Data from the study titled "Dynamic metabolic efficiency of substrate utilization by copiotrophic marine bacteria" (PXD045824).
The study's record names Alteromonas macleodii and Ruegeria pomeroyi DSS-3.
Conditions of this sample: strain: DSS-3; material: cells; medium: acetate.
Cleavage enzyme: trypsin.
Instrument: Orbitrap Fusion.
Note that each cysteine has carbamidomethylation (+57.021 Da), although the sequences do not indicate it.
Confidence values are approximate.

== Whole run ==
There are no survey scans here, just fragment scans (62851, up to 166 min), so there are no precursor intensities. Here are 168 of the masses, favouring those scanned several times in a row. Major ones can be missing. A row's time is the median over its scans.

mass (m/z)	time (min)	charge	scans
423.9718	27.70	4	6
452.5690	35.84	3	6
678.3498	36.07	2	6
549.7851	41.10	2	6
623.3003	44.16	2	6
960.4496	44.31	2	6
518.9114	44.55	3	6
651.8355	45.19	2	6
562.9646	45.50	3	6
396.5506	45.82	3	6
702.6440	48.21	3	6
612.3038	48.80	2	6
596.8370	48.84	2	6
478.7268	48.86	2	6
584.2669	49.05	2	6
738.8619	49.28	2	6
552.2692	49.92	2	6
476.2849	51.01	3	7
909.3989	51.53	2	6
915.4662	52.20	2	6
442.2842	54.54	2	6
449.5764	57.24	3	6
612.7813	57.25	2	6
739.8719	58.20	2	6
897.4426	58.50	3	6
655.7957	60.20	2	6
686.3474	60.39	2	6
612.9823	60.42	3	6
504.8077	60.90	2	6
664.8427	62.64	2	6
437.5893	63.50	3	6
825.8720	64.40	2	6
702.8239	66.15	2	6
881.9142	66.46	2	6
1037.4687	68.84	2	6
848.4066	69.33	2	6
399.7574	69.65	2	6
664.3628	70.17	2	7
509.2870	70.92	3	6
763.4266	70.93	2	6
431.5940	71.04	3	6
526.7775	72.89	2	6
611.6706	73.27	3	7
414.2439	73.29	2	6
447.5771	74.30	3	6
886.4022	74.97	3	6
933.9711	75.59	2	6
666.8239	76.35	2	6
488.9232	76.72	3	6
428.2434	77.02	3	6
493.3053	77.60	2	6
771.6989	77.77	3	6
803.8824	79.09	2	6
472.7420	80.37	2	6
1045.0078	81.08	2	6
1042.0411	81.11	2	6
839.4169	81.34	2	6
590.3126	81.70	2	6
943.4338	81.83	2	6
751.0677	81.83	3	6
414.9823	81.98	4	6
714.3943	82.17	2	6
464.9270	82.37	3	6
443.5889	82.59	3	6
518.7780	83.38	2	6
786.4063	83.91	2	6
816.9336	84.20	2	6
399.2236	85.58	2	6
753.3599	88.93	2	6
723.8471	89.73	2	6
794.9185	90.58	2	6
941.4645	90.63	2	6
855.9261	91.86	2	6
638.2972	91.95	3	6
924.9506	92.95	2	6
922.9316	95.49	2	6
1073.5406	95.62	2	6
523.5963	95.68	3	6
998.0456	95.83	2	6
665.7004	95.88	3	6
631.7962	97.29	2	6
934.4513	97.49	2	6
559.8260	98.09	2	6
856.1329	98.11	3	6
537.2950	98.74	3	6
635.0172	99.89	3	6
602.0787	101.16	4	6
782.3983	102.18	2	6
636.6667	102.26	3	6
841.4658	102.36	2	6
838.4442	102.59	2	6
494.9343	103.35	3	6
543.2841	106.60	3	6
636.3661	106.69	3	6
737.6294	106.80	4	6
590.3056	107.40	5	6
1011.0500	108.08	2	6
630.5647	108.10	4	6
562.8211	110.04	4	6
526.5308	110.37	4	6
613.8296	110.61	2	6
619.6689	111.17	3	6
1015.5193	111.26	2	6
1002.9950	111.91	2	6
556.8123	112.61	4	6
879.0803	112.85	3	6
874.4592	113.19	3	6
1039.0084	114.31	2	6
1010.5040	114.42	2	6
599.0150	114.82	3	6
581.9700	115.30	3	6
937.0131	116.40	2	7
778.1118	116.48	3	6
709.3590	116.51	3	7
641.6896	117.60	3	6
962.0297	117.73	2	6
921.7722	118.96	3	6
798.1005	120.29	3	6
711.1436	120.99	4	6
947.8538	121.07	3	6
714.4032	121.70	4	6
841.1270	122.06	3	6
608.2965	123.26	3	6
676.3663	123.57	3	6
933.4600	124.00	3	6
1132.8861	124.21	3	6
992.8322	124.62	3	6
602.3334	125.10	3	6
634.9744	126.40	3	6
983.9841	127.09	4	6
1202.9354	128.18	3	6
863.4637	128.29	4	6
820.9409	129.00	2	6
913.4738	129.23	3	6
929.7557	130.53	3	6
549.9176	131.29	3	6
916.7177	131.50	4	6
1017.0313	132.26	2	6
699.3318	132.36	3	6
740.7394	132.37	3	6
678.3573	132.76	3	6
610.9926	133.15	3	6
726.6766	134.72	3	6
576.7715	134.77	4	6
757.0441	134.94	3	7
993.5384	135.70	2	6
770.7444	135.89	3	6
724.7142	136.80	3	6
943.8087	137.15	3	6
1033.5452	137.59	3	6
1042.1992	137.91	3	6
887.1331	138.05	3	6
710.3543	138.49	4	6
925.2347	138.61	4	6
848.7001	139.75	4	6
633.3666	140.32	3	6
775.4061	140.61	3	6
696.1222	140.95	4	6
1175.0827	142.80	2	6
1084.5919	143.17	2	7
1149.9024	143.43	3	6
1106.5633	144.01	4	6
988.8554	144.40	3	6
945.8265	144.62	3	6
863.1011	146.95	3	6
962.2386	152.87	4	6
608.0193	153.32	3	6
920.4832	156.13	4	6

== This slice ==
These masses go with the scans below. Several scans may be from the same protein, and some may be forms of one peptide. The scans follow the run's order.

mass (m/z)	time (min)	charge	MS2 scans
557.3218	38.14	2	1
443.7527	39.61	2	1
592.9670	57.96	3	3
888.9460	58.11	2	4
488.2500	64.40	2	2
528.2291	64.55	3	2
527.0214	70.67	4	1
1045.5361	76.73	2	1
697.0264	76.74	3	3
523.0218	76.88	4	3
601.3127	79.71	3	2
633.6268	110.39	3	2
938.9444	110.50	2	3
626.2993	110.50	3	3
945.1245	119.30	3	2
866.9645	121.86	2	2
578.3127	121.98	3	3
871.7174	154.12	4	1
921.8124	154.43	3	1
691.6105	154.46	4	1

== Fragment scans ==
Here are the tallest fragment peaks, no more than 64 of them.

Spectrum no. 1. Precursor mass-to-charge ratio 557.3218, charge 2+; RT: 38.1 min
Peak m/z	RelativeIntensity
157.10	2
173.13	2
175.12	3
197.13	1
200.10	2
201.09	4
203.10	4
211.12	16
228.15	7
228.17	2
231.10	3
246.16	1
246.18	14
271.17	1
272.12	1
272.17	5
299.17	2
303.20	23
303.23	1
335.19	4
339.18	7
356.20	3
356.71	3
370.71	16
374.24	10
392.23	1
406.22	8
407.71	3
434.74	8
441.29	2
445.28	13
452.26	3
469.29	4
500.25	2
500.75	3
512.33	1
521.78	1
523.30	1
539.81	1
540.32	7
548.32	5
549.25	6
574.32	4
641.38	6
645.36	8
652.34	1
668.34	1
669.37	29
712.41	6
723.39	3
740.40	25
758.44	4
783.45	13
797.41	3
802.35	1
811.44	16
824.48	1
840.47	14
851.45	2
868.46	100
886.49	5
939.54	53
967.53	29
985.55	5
Likeliest peptide: ARQLAEAAGVK
Assignment confidence: 0.99
Other candidates: none
Identified fragments: 868.46 is b9+; 939.54 is a10+; 967.53 is b10+; 669.37 is b6+; 740.40 is b7+; 303.20 is y3+; 370.71 is b7++; 811.44 is b8+; 211.12 is b2-NH3+; 840.47 is a9+; 246.18 is y2+; 783.45 is a8+; 445.28 is y5+; 374.24 is y4+; 406.22 is b8++; 434.74 is b9++; 645.36 is y7+; 228.15 is b2+; 540.32 is b5+; 339.18 is b3-NH3+; 712.41 is a7+; 886.49 is y9+; 548.32 is precursor-H2O++; 335.19 is b6++; 469.29 is b4+; 758.44 is y8+; 201.09 is int. AE; 574.32 is y6+; 452.26 is b4-NH3+; 356.20 is b3+; 441.29 is a4+; 200.10 is int. AAG; 299.17 is int. AAGV; 228.17 is y2-H2O+; 157.10 is int. GV; 652.34 is b6-NH3+; 512.33 is a5+; 272.12 is int. AEA; 523.30 is b5-NH3+

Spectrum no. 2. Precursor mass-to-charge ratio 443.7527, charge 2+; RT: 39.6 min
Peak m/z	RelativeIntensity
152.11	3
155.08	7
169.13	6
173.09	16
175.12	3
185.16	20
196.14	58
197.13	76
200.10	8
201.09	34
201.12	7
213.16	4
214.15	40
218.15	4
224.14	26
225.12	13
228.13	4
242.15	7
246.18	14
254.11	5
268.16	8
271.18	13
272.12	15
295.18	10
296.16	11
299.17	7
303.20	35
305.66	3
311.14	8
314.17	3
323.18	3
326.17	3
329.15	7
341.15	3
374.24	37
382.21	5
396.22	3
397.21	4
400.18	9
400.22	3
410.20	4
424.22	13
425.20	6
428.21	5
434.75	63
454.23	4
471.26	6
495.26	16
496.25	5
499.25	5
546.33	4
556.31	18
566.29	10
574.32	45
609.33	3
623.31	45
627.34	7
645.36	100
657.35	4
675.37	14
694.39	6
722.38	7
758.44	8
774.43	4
Compared with scan 1, the neutral mass is about 227.14 Da lighter. Recurring here: that scan's y2+, y3+, y4+, y6+, y7+ and y8+. Moved by the same mass: that scan's b4+ to 242.15 (b2+ here).
Likeliest peptide: QLAEAAGVK
Assignment confidence: 0.99
Other candidates: none
Identified fragments: 645.36 is y7+; 434.75 is precursor-H2O++; 574.32 is y6+; 623.31 is b7-H2O+; 214.15 is a2+; 374.24 is y4+; 303.20 is y3+; 201.09 is int. AE; 224.14 is b2-H2O+; 556.31 is y6-H2O+; 173.09 is int. AE-CO; 495.26 is b5-H2O+; 272.12 is int. AEA; 246.18 is y2+; 225.12 is b2-NH3+; 424.22 is b4-H2O+; 296.16 is b3-NH3+; 566.29 is b6-H2O+; 295.18 is b3-H2O+; 200.10 is int. AAG; 758.44 is y8+; 722.38 is b8-H2O+; 242.15 is b2+; 299.17 is int. AAGV; 329.15 is int. EAAG; 627.34 is y7-H2O+; 425.20 is b4-NH3+; 254.11 is int. AEA-H2O; 228.13 is int. AGV; 314.17 is y7-H2O++; 323.18 is y7++

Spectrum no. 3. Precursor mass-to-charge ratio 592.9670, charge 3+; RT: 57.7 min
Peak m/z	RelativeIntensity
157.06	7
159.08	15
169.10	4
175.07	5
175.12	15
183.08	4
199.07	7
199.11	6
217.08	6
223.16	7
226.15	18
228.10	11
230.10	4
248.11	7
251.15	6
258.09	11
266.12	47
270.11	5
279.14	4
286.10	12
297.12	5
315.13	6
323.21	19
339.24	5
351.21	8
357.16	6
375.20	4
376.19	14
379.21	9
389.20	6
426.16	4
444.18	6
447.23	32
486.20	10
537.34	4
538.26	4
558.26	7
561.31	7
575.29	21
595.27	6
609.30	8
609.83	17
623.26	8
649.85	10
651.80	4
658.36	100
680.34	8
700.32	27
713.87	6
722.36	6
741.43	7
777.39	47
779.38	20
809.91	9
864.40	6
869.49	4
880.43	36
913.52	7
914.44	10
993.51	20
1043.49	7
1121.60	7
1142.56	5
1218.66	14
Likeliest peptide: ASSSEPPKITGFQASNR
Assignment confidence: 0.99
Other candidates: none
Identified fragments: 658.36 is y12++; 880.43 is y8+; 447.23 is y4+; 575.29 is y5+; 993.51 is y9+; 779.38 is y7+; 323.21 is int. PPK; 226.15 is int. PK; 609.83 is y11++; 175.12 is y1+; 159.08 is b2+; 376.19 is y3+; 1218.66 is y11+; 228.10 is b3-H2O+; 649.85 is y12-NH3++; 809.91 is y15++; 157.06 is int. SS-H2O; 558.26 is y5-NH3+; 1121.60 is y10+; 561.31 is y10++; 199.07 is int. SE-H2O; 722.36 is y6+; 713.87 is y13-H2O++; 315.13 is b4-H2O+; 444.18 is b5-H2O+; 217.08 is int. SE; 339.24 is int. PKI; 175.07 is int. SS; 537.34 is int. PPKIT; 279.14 is y5-H2O++
Further peaks fit a co-eluting peptide: AGHLPCVEHPAAYAER/3 at m/z 593.29, with 266.12 is b3+; 375.20 is y3+; 379.21 is b4+; 538.26 is y4+; 609.30 is y5+; 680.34 is y6+; 777.39 is y7+; 864.40 is b8+; 1043.49 is y9+; 1142.56 is y10+

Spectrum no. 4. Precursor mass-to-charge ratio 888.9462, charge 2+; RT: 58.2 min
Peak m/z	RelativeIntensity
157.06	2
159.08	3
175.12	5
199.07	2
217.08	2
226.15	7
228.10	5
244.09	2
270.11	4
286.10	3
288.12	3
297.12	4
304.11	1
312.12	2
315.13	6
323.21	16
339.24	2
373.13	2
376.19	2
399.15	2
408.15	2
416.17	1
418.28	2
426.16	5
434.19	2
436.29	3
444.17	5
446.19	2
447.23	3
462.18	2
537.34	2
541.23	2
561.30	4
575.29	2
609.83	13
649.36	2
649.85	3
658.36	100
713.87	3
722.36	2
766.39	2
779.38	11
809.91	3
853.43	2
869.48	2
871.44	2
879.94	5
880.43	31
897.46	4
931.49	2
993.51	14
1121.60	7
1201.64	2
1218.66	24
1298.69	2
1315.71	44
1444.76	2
The same neutral mass as scan 3, in a different charge state. The peaks in common include that scan's y8+, y9+, y10+, y10++, y11+, y11++, y12++ and y15++.
Likeliest peptide: ASSSEPPKITGFQASNR
Assignment confidence: 0.99
Other candidates: none
Identified fragments: 658.36 is y12++; 1315.71 is y12+; 880.43 is y8+; 1218.66 is y11+; 323.21 is int. PPK; 993.51 is y9+; 609.83 is y11++; 779.38 is y7+; 226.15 is int. PK; 1121.60 is y10+; 315.13 is b4-H2O+; 175.12 is y1+; 444.17 is b5-H2O+; 879.94 is precursor-H2O++; 228.10 is b3-H2O+; 561.30 is y10++; 897.46 is b9+; 286.10 is int. SSE-H2O; 159.08 is b2+; 447.23 is y4+; 649.85 is y12-NH3++; 809.91 is y15++; 713.87 is y13-H2O++; 436.29 is int. PPKI; 1298.69 is y12-NH3+; 575.29 is y5+; 649.36 is y12-H2O++; 376.19 is y3+; 199.07 is int. SE-H2O; 1444.76 is y13+; 537.34 is int. PPKIT; 217.08 is int. SE; 722.36 is y6+; 766.39 is y14++; 462.18 is b5+; 853.43 is y16++; 339.24 is int. PKI; 434.19 is a5+; 1201.64 is y11-NH3+; 541.23 is b6-H2O+; 304.11 is int. SSE

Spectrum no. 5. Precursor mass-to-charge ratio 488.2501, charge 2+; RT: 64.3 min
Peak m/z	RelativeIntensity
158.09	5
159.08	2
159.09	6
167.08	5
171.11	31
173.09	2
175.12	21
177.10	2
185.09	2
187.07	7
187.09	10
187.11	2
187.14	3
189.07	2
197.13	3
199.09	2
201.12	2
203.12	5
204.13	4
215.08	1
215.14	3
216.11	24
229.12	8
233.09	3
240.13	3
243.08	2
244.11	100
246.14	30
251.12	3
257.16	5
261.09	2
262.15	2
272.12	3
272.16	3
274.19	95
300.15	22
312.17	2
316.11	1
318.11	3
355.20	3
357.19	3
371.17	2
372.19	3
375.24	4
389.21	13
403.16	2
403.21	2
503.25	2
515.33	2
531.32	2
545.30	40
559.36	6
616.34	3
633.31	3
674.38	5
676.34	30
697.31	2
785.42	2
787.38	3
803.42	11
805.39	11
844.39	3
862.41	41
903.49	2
Likeliest peptide: LGEMGVDVR
Assignment confidence: 0.99
Other candidates: none
Identified fragments: 274.19 is y2+; 862.41 is y8+; 545.30 is y5+; 171.11 is b2+; 676.34 is y6+; 300.15 is b3+; 175.12 is y1+; 389.21 is y3+; 805.39 is y7+; 187.07 is int. GE; 257.16 is y2-NH3+; 158.09 is y1-NH3+; 318.11 is int. GEM; 272.16 is a3+; 272.12 is int. GVD; 787.38 is y7-H2O+; 372.19 is y3-NH3+; 233.09 is int. EM-CO; 844.39 is y8-H2O+; 261.09 is int. EM; 243.08 is int. EM-H2O; 159.08 is int. GE-CO; 189.07 is int. MG
Further peaks fit a co-eluting peptide: AVEDAILSR/2 at m/z 487.27, with 262.15 is y2+; 375.24 is y3+; 559.36 is y5+; 674.38 is y6+; 803.42 is y7+

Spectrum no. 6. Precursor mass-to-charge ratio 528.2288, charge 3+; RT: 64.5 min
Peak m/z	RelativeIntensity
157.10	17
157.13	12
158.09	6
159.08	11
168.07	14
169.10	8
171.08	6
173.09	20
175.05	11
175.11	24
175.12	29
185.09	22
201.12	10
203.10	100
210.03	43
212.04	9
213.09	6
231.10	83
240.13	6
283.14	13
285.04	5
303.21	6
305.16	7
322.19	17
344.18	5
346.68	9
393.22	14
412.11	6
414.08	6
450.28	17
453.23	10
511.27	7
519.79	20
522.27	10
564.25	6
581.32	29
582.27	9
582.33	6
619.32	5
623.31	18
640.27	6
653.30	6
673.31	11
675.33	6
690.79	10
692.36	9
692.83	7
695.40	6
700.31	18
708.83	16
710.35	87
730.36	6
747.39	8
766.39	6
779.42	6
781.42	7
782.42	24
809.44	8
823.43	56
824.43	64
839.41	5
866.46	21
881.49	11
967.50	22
Likeliest peptide: no peptide assigned

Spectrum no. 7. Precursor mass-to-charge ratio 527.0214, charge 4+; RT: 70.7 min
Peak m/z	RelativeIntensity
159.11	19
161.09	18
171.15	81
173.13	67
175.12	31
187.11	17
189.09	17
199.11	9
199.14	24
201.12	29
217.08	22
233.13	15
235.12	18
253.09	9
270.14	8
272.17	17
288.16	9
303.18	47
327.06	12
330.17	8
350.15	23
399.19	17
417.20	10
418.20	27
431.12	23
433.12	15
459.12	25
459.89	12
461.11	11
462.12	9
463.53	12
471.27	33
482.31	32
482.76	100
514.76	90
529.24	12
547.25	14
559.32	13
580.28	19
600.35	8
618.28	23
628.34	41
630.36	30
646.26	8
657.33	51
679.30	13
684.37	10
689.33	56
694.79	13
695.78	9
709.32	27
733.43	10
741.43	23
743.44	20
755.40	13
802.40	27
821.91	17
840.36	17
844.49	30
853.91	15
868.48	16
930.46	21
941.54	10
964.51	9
Likeliest peptide: VVSISELPHDPQPRPM[Oxidation]MR
Assignment confidence: 0.50
Other candidates: VVSISELPHDPQPRPMM[Oxidation]R [0.40]
The doubt is over which residue is modified.
Identified fragments, assuming the first: 482.76 is y8-CH4SO++; 514.76 is y8++; 171.15 is a2+; 689.33 is y11++; 657.33 is y11-CH4SO++; 175.12 is y1+; 199.14 is b2+; 350.15 is int. PHD; 821.91 is y14-CH4SO++; 853.91 is y14++; 459.89 is y11+++; 417.20 is int. SISE; 288.16 is int. SIS; 964.51 is y8-CH4SO+; 270.14 is int. SIS-H2O; 330.17 is int. ISE
Further peaks fit a co-eluting peptide: IPTIATSVPR/2 at m/z 527.82, with 272.17 is y2+; 559.32 is y5+; 630.36 is y6+; 743.44 is y7+; 844.49 is y8+; 941.54 is y9+

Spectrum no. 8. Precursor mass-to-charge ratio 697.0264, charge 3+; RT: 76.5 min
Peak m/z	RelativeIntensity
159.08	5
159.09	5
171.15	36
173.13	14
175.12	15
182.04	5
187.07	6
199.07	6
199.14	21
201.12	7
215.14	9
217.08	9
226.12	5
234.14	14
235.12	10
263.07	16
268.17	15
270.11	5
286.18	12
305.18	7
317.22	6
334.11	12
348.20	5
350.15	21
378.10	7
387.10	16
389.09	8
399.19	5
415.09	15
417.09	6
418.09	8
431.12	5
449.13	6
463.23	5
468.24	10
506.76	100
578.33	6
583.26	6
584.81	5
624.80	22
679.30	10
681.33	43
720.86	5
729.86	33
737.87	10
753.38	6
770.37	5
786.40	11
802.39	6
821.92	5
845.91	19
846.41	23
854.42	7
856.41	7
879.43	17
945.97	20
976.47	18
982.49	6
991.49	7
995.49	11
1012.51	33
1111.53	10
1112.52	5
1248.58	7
Likeliest peptide: VVSISELPHDPQPRPMMR
Assignment confidence: 0.99
Other candidates: none
Identified fragments: 506.76 is y8++; 681.33 is y11++; 171.15 is a2+; 1012.51 is y8+; 846.41 is y14++ isotope; 350.15 is int. PHD; 199.14 is b2+; 945.97 is y16++; 845.91 is y14++; 175.12 is y1+; 268.17 is b3-H2O+; 173.13 is int. SI-CO; 286.18 is b3+; 737.87 is y12++; 235.12 is int. PH; 217.08 is int. SE; 201.12 is int. SI; 199.07 is int. SE-H2O; 802.39 is y13++; 463.23 is int. LPHD; 770.37 is y6-NH3+; 226.12 is int. PQ; 348.20 is int. LPH
Further peaks fit a co-eluting peptide: ADM[Oxidation]DALPIHEQTGLDYASK/3 at m/z 697.66, with 187.07 is b2+; 234.14 is y2+; 305.18 is y3+; 334.11 is b3+; 449.13 is b4+; 468.24 is y4+; 753.38 is y7+; 854.42 is y8+; 1111.53 is y10+; 1248.58 is y11+

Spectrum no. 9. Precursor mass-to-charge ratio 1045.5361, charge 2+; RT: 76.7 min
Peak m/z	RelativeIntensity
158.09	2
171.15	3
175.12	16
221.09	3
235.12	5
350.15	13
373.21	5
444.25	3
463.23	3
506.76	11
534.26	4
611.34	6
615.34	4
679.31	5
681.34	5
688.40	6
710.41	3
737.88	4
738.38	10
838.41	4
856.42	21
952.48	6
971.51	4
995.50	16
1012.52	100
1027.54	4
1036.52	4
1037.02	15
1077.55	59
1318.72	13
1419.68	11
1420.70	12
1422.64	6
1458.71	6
Likeliest peptide: VVSISELPHDPQPRPMMR isolated at M+1
Assignment confidence: 0.90
Other candidates: none
Identified fragments: 1012.52 is y8+; 1077.55 is b10+; 175.12 is y1+; 995.50 is y17++; 1037.02 is precursor-NH3++ isotope; 350.15 is int. PHD; 738.38 is y12++ isotope; 235.12 is int. PH; 681.34 is y11++; 1036.52 is precursor-NH3++; 615.34 is b6+; 737.88 is y12++; 534.26 is y4+; 171.15 is a2+; 710.41 is b7-H2O+; 463.23 is int. LPHD; 158.09 is y1-NH3+

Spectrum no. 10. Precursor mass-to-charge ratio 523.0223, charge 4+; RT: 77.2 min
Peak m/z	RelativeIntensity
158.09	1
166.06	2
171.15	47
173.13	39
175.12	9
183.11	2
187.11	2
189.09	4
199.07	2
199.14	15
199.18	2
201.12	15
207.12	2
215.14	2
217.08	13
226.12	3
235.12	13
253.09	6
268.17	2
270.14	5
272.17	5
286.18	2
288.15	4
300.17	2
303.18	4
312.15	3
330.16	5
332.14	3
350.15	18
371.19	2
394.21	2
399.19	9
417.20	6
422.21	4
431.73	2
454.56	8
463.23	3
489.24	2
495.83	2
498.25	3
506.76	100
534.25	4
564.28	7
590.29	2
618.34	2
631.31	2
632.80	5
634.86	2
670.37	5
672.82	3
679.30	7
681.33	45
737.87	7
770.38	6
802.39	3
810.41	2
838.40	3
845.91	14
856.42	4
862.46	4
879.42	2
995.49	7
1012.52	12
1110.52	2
Same neutral mass as scan 8, at another charge. Shared peaks include scan 8's b3+, y1+, y8+, y8++, y11++, y12++, y13++ and y14++.
Likeliest peptide: VVSISELPHDPQPRPMMR
Assignment confidence: 0.99
Other candidates: none
Identified fragments: 506.76 is y8++; 171.15 is a2+; 681.33 is y11++; 173.13 is int. SI-CO; 350.15 is int. PHD; 201.12 is int. SI; 199.14 is b2+; 845.91 is y14++; 217.08 is int. SE; 235.12 is int. PH; 1012.52 is y8+; 175.12 is y1+; 454.56 is y11+++; 737.87 is y12++; 564.28 is y9++; 417.20 is int. SISE; 770.38 is y6-NH3+; 253.09 is int. HD; 330.16 is int. ISE; 270.14 is int. SIS-H2O; 632.80 is y10++; 288.15 is int. SIS; 422.21 is y10+++; 534.25 is y4+; 189.09 is int. SE-CO; 672.82 is y11-NH3++; 312.15 is int. ISE-H2O; 226.12 is int. PQ; 802.39 is y13++; 463.23 is int. LPHD; 498.25 is y8-NH3++; 199.07 is int. SE-H2O; 268.17 is b3-H2O+; 394.21 is y6++; 207.12 is int. PH-CO; 183.11 is int. SI-H2O; 286.18 is b3+; 1110.52 is y9-NH3+; 187.11 is int. VS; 158.09 is y1-NH3+

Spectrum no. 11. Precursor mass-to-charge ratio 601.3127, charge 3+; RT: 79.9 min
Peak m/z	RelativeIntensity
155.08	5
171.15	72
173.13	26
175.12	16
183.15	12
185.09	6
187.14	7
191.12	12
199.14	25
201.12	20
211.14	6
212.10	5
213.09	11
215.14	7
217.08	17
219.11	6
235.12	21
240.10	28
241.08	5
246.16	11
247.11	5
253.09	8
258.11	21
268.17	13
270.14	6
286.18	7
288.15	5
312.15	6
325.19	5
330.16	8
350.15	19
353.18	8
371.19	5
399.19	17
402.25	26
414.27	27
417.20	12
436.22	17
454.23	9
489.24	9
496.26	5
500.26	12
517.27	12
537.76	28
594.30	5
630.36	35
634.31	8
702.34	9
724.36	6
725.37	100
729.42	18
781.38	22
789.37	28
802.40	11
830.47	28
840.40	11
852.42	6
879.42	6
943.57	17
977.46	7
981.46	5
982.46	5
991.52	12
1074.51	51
Compared with scan 8, this peptide measures about 287.14 Da lighter. The peaks in common include scan 8's b2+ and b3+. Moved by the same mass, divided by the ion's charge: scan 8's y8+ to 725.37 (y6+ here), y11++ to 537.76 (y9++ here), y12++ to 594.30 (y10++ here), y14++ to 702.34 (y12++ here), y16++ to 802.40 (y14++ here).
Likeliest peptide: VVSISELPHDPQPRPM
Assignment confidence: 0.99
Other candidates: none
Identified fragments: 725.37 is y6+; 171.15 is a2+; 1074.51 is y9+; 537.76 is y9++; 199.14 is b2+; 350.15 is int. PHD; 268.17 is b3-H2O+; 500.26 is y4+; 417.20 is int. SISE; 840.40 is y7+; 802.40 is y14++; 489.24 is y8++; 702.34 is y12++; 330.16 is int. ISE; 286.18 is b3+; 977.46 is y8+; 270.14 is int. SIS-H2O; 312.15 is int. ISE-H2O; 594.30 is y10++; 288.15 is int. SIS; 247.11 is y2+

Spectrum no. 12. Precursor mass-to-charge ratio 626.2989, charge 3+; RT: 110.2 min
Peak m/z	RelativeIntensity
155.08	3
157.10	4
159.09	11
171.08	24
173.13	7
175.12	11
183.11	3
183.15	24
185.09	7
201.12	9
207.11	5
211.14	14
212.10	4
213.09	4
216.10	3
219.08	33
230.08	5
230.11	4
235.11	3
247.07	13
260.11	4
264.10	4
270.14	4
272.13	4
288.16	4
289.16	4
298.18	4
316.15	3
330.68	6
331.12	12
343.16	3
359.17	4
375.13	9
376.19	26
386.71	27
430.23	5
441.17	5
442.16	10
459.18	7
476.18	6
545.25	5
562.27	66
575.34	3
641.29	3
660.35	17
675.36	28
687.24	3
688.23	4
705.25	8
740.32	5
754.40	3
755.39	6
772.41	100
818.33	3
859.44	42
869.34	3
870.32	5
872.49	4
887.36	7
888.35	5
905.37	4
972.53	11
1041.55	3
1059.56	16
Likeliest peptide: DMQTNDLSLSPLWSNR
Assignment confidence: 0.99
Other candidates: none
Identified fragments: 772.41 is y6+; 562.27 is y4+; 859.44 is y7+; 219.08 is a2+; 675.36 is y5+; 386.71 is y6++; 376.19 is y3+; 183.15 is int. PL-CO; 1059.56 is y9+; 211.14 is int. PL; 247.07 is b2+; 331.12 is int. TND; 175.12 is y1+; 972.53 is y8+; 159.09 is imm(W); 201.12 is int. LS; 375.13 is b3+; 705.25 is b6+; 887.36 is b8-H2O+; 185.09 is int. SP; 173.13 is int. LS-CO; 459.18 is int. QTND; 755.39 is y6-NH3+; 476.18 is b4+; 888.35 is b8-NH3+; 230.08 is int. ND; 298.18 is int. LSP; 157.10 is int. SP-CO; 289.16 is y2+; 905.37 is b8+; 272.13 is y2-NH3+; 230.11 is int. QT; 270.14 is int. SLS-H2O; 288.16 is int. SLS; 212.10 is int. QT-H2O; 688.23 is b6-NH3+; 359.17 is y3-NH3+; 260.11 is int. MQ; 316.15 is int. DLS; 216.10 is int. TN; 343.16 is int. NDL; 754.40 is y6-H2O+; 1041.55 is y9-H2O+; 687.24 is b6-H2O+; 183.11 is int. LS-H2O; 818.33 is b7+

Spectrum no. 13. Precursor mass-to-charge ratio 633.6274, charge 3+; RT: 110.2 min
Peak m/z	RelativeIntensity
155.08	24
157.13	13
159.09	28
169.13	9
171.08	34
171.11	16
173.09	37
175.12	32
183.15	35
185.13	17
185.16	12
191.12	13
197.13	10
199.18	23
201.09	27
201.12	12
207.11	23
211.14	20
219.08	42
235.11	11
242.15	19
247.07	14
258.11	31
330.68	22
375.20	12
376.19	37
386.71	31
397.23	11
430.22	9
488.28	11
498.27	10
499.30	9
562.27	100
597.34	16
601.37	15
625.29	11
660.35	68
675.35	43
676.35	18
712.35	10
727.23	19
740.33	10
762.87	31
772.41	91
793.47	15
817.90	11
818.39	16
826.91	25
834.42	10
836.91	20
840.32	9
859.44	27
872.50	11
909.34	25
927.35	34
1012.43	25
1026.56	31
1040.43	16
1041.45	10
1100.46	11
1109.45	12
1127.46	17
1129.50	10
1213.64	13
Against scan 12, the neutral mass is about 21.99 Da heavier. Recurring here: that scan's b2+, y1+, y3+, y4+, y5+, y6+, y6++ and y7+. Shifted by that mass: that scan's b6+ to 727.23, b7+ to 840.32, b8+ to 927.35.
Likeliest peptide: DMQTNDLSLSPLWSNR plus a sodium ion in place of a proton (+21.982 Da), site not determined
Assignment confidence: 0.90
Other candidates: none
Identified fragments: 562.27 is y4+; 772.41 is y6+; 675.35 is y5+; 219.08 is a2+; 376.19 is y3+; 183.15 is int. PL-CO; 927.35 is b8+; 175.12 is y1+; 762.87 is y13++; 386.71 is y6++; 159.09 is imm(W); 859.44 is y7+; 826.91 is y14++; 1012.43 is a9+; 909.34 is b8-H2O+; 211.14 is int. PL; 727.23 is b6+; 1127.46 is b10+; 1040.43 is b9+; 818.39 is y14-NH3++; 247.07 is b2+; 1109.45 is b10-H2O+; 201.12 is int. LS; 817.90 is y14-H2O++; 712.35 is y12++; 840.32 is b7+; 430.22 is y7++

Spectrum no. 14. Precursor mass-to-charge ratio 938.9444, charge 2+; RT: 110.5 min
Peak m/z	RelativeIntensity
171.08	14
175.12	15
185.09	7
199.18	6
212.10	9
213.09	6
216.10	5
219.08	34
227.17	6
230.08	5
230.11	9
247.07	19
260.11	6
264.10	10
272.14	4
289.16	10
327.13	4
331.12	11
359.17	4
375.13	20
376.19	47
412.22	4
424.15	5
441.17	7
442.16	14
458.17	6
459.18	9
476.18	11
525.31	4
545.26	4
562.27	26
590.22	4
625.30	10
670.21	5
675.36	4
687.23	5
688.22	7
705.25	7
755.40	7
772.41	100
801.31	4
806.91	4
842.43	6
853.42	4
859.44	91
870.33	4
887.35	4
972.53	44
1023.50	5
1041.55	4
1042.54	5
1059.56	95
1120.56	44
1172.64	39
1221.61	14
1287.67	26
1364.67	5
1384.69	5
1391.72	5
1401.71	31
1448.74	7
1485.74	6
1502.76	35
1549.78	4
The same neutral mass as scan 12, at another charge and at about the same time. Shared peaks include that scan's y2+, y3+, y4+, y5+, y6+, y7+, y8+ and y9+.
Likeliest peptide: DMQTNDLSLSPLWSNR
Assignment confidence: 0.99
Other candidates: none
Identified fragments: 772.41 is y6+; 1059.56 is y9+; 859.44 is y7+; 376.19 is y3+; 972.53 is y8+; 1172.64 is y10+; 1502.76 is y13+; 219.08 is a2+; 1401.71 is y12+; 1287.67 is y11+; 562.27 is y4+; 375.13 is b3+; 247.07 is b2+; 175.12 is y1+; 331.12 is int. TND; 476.18 is b4+; 289.16 is y2+; 230.11 is int. QT; 212.10 is int. QT-H2O; 459.18 is int. QTND; 688.22 is b6-NH3+; 705.25 is b6+; 185.09 is int. SP; 458.17 is b4-H2O+; 260.11 is int. MQ; 1485.74 is y13-NH3+; 687.23 is b6-H2O+; 230.08 is int. ND; 216.10 is int. TN; 1384.69 is y12-NH3+; 675.36 is y5+; 1041.55 is y9-H2O+; 801.31 is b7-NH3+; 272.14 is y2-NH3+; 887.35 is b8-H2O+; 806.91 is y14-H2O++; 359.17 is y3-NH3+; 590.22 is b5+

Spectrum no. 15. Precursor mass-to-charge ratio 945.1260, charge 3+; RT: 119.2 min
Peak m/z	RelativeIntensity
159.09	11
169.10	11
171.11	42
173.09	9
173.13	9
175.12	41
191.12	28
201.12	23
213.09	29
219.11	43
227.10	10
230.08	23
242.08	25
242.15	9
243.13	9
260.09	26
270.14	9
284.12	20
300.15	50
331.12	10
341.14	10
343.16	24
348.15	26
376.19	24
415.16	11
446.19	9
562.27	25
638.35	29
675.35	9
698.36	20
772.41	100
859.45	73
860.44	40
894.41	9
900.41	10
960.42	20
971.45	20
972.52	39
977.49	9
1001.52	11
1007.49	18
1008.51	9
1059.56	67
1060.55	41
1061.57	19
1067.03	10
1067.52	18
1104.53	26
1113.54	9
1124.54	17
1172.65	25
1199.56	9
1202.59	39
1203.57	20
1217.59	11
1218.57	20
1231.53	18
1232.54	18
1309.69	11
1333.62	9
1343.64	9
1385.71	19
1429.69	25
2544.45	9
Relative to scan 12, the neutral mass is about 956.48 Da heavier. Shared peaks include that scan's y1+, y3+, y4+, y5+, y6+, y7+, y8+ and y9+. Moved by the same mass: scan 12's b2+ to 1203.57 (b11+ here).
Likeliest peptide: LGEMGVDVRDMQTNDLSLSPLWSNR
Assignment confidence: 0.99
Other candidates: none
Identified fragments: 772.41 is y6+; 859.45 is y7+; 1059.56 is y9+; 300.15 is b3+; 171.11 is b2+; 175.12 is y1+; 972.52 is y8+; 562.27 is y4+; 1172.65 is y10+; 376.19 is y3+; 343.16 is int. NDL; 1203.57 is b11+; 159.09 is imm(W); 331.12 is int. TND; 675.35 is y5+

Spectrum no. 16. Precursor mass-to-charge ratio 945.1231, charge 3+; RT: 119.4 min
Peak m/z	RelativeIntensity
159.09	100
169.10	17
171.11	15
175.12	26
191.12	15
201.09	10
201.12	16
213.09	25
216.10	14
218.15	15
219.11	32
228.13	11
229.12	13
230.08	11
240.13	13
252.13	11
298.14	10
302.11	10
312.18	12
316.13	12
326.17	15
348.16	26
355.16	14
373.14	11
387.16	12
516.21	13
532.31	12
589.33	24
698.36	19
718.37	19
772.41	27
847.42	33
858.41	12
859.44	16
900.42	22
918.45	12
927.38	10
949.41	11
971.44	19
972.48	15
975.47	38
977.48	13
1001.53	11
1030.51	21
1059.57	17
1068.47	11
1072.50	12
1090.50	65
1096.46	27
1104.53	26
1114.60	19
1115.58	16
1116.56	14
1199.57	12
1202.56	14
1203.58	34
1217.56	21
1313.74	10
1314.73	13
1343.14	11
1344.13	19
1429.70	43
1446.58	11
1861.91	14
Same precursor as scan 15 and at about the same time. The peaks in common include scan 15's b2+, y1+, y6+, y7+ and y9+.
Likeliest peptide: LGEMGVDVRDMQTNDLSLSPLWSNR
Assignment confidence: 0.90
Other candidates: none
Identified fragments: 159.09 is imm(W); 772.41 is y6+; 175.12 is y1+; 1059.57 is y9+; 859.44 is y7+; 171.11 is b2+; 1072.50 is b10+

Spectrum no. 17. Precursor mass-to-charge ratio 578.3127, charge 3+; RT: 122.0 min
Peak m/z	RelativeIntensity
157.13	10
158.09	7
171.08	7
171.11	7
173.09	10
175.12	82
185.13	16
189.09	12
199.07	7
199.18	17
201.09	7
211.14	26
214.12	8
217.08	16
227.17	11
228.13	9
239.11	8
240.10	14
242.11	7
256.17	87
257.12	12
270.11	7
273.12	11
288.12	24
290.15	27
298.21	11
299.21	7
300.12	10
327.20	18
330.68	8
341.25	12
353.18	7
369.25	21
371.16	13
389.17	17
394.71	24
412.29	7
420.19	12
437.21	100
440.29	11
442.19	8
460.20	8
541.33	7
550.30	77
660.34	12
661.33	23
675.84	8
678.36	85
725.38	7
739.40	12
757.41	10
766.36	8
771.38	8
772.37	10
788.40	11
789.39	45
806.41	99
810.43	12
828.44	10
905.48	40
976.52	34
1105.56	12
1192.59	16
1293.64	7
Likeliest peptide: AALLATSEAVQQIFDR
Assignment confidence: 0.99
Other candidates: none
Identified fragments: 437.21 is y3+; 806.41 is y6+; 256.17 is b3+; 678.36 is y5+; 175.12 is y1+; 550.30 is y4+; 789.39 is y6-NH3+; 905.48 is y7+; 976.52 is y8+; 290.15 is y2+; 394.71 is y6-H2O++; 288.12 is int. SEA; 661.33 is y5-NH3+; 369.25 is b4+; 389.17 is int. ATSE; 199.18 is int. LL-CO; 1192.59 is y10+; 217.08 is int. SE; 185.13 is int. AL; 660.34 is y5-H2O+; 189.09 is int. TS; 341.25 is a4+; 1105.56 is y9+; 420.19 is y3-NH3+; 257.12 is int. QQ; 810.43 is b9-H2O+; 788.40 is y6-H2O+; 298.21 is int. ALL; 227.17 is int. LL; 273.12 is y2-NH3+; 440.29 is b5+; 757.41 is b8+; 157.13 is int. AL-CO; 173.09 is int. AT; 828.44 is b9+; 228.13 is int. VQ; 330.68 is y5-H2O++; 1293.64 is y11+; 171.08 is int. TS-H2O; 541.33 is b6+; 201.09 is int. EA; 158.09 is y1-NH3+; 270.11 is int. SEA-H2O; 199.07 is int. SE-H2O; 412.29 is a5+; 171.11 is int. AV

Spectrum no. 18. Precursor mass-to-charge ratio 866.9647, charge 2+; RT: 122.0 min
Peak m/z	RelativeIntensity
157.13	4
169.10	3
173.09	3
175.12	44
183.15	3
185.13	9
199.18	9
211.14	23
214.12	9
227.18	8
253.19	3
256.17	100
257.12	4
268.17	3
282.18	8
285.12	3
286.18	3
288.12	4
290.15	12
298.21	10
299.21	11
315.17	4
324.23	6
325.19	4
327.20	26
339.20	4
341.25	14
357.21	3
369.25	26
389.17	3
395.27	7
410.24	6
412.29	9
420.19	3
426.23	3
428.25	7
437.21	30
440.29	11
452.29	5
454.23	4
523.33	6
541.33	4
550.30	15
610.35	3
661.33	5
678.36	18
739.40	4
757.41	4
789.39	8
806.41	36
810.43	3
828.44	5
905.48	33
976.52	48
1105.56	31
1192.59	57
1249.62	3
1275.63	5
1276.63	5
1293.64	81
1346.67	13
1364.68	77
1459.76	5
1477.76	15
The same neutral mass as scan 17, at another charge and at about the same time. Recurring here: scan 17's y4+, y5+, y6+, y7+, y8+, y9+, y10+ and y11+.
Likeliest peptide: AALLATSEAVQQIFDR
Assignment confidence: 0.99
Other candidates: none
Identified fragments: 256.17 is b3+; 1293.64 is y11+; 1364.68 is y12+; 1192.59 is y10+; 976.52 is y8+; 175.12 is y1+; 806.41 is y6+; 905.48 is y7+; 1105.56 is y9+; 437.21 is y3+; 369.25 is b4+; 678.36 is y5+; 550.30 is y4+; 1477.76 is y13+; 341.25 is a4+; 1346.67 is y12-H2O+; 290.15 is y2+; 440.29 is b5+; 298.21 is int. ALL; 185.13 is int. AL; 199.18 is int. LL-CO; 412.29 is a5+; 227.18 is int. LL; 789.39 is y6-NH3+; 523.33 is b6-H2O+; 1276.63 is y11-H2O+ isotope; 1275.63 is y11-H2O+; 1459.76 is y13-H2O+; 661.33 is y5-NH3+; 828.44 is b9+; 257.12 is int. QQ; 288.12 is int. SEA; 757.41 is b8+; 541.33 is b6+; 157.13 is int. AL-CO; 389.17 is int. ATSE; 810.43 is b9-H2O+; 420.19 is y3-NH3+; 268.17 is int. LAT-H2O; 173.09 is int. AT; 286.18 is int. LAT; 610.35 is b7-H2O+

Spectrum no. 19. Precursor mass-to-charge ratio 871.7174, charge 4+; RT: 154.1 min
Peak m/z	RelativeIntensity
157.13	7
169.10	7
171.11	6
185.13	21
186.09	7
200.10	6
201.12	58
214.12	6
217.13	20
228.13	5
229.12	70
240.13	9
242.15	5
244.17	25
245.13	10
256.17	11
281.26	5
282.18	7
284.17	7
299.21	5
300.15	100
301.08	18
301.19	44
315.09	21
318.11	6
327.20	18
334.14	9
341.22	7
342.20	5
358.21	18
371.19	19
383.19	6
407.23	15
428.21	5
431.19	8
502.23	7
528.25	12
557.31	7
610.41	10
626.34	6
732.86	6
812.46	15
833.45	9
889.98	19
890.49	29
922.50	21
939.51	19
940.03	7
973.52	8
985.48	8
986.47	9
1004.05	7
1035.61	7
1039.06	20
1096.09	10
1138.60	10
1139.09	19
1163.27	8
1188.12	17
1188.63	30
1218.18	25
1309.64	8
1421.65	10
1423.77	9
Likeliest peptide: DLAALGGILDAVVSDGANTFNGLEFGVKEPKPLR
Assignment confidence: 0.60
Other candidates: something unlisted [0.40]
Identified fragments: 300.15 is b3+; 229.12 is b2+; 201.12 is a2+; 1188.63 is y22++ isotope; 371.19 is b4+; 939.51 is b10+; 1188.12 is y22++; 256.17 is int. LAA; 1138.60 is y21++; 610.41 is y5+; 334.14 is int. EFG; 973.52 is y17++; 341.22 is int. LGGI; 342.20 is int. ILD; 228.13 is int. LGG; 242.15 is int. ALG

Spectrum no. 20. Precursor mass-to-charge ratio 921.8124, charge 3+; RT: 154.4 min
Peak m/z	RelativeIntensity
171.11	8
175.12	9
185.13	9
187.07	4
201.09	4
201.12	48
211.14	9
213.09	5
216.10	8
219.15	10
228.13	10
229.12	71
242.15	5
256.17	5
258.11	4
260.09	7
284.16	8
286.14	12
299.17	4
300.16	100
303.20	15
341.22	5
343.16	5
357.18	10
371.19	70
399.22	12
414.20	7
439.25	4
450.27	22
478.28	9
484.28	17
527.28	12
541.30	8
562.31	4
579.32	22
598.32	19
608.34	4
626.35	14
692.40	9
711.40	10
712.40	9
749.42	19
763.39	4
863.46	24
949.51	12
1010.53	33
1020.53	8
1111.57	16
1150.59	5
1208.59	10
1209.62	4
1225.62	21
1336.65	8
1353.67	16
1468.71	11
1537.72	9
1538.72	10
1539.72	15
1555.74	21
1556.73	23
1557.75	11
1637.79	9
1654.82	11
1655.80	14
Likeliest peptide: DLAALGGILDAVVSDGANTFNGLEFGVK
Assignment confidence: 0.99
Other candidates: none
Identified fragments: 300.16 is b3+; 229.12 is b2+; 371.19 is b4+; 201.12 is a2+; 863.46 is y8+; 1556.73 is y15+ isotope; 579.32 is y5+; 450.27 is y4+; 1225.62 is y11+; 1555.74 is y15+; 598.32 is b7+; 749.42 is y7+; 484.28 is b5+; 1111.57 is y10+; 1353.67 is y13+; 303.20 is y3+; 1539.72 is y15-NH3+ isotope; 286.14 is int. DAV; 399.22 is int. GILD; 1468.71 is y14+; 1654.82 is y16+; 228.13 is int. LGG; 1538.72 is y15-NH3+; 1208.59 is y11-NH3+; 711.40 is b8+; 1637.79 is y16-NH3+; 185.13 is int. LA; 692.40 is y6+; 1537.72 is y15-H2O+; 171.11 is int. LG; 541.30 is b6+; 216.10 is int. NT; 1336.65 is y13-NH3+; 414.20 is int. NGLE; 260.09 is int. SDG; 341.22 is int. LGGI; 242.15 is int. ALG; 256.17 is int. LAA; 299.17 is int. ALGG; 187.07 is int. DA

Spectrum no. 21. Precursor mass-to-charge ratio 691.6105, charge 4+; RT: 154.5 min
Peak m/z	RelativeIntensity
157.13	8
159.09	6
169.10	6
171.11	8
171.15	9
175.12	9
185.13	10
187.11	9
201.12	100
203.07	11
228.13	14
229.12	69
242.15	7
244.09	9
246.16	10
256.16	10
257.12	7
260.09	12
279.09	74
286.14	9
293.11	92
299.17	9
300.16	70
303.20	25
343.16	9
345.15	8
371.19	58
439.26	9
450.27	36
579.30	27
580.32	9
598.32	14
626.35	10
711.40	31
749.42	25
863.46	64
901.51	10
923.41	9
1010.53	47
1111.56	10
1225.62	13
The same neutral mass as scan 20, in a different charge state and at about the same time. Shared peaks include that scan's b4+, b7+, b8+, y3+, y4+, y7+, y8+ and y11+.
Likeliest peptide: DLAALGGILDAVVSDGANTFNGLEFGVK
Assignment confidence: 0.90
Other candidates: none
Identified fragments: 201.12 is a2+; 300.16 is b3+; 229.12 is b2+; 863.46 is y8+; 371.19 is b4+; 450.27 is y4+; 711.40 is b8+; 303.20 is y3+; 749.42 is y7+; 228.13 is int. LGG; 598.32 is b7+; 1225.62 is y11+; 260.09 is int. SDG; 203.07 is int. SD; 185.13 is int. LA; 256.16 is int. LAA; 244.09 is int. DGA; 299.17 is int. ALGG; 187.11 is int. VS; 286.14 is int. DAV; 157.13 is int. LA-CO; 171.11 is int. LG; 242.15 is int. ALG; 169.10 is int. VS-H2O

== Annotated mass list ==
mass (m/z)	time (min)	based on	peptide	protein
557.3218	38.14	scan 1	ARQLAEAAGVK	omp28
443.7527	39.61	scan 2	QLAEAAGVK	omp28
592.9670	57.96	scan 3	ASSSEPPKITGFQASNR	omp28
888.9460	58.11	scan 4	ASSSEPPKITGFQASNR	omp28
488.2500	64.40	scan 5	LGEMGVDVR	omp28
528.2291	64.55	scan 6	not assigned	-
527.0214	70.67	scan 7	VVSISELPHDPQPRPM[Oxidation]MR (site uncertain)	omp28
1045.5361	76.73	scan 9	VVSISELPHDPQPRPMMR isolated at M+1	omp28
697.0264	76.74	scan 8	VVSISELPHDPQPRPMMR	omp28
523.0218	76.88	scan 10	VVSISELPHDPQPRPMMR	omp28
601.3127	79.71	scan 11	VVSISELPHDPQPRPM	omp28
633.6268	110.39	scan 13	DMQTNDLSLSPLWSNR + a sodium ion in place of a proton (+21.982 Da) (site open)	omp28
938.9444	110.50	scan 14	DMQTNDLSLSPLWSNR	omp28
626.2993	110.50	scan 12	DMQTNDLSLSPLWSNR	omp28
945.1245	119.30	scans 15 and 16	LGEMGVDVRDMQTNDLSLSPLWSNR	omp28
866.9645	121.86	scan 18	AALLATSEAVQQIFDR	omp28
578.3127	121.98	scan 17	AALLATSEAVQQIFDR	omp28
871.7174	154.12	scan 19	DLAALGGILDAVVSDGANTFNGLEFGVKEPKPLR (uncertain)	omp28, if the peptide is right
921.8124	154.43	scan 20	DLAALGGILDAVVSDGANTFNGLEFGVK	omp28
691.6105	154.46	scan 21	DLAALGGILDAVVSDGANTFNGLEFGVK	omp28

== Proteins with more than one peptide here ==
- Scans 1, 2, 3, 4, 5, 7, 8, 9, 10, 11, 12, 13, 14, 15, 16, 17, 18, 20 and 21: 10 peptides of Outer membrane protein, 28Kda (omp28, Q5LTI5). These scans cover residues 58-115, 122-149, 170-180 and 184-201 of its 232 residues. Scan 19 may belong here too.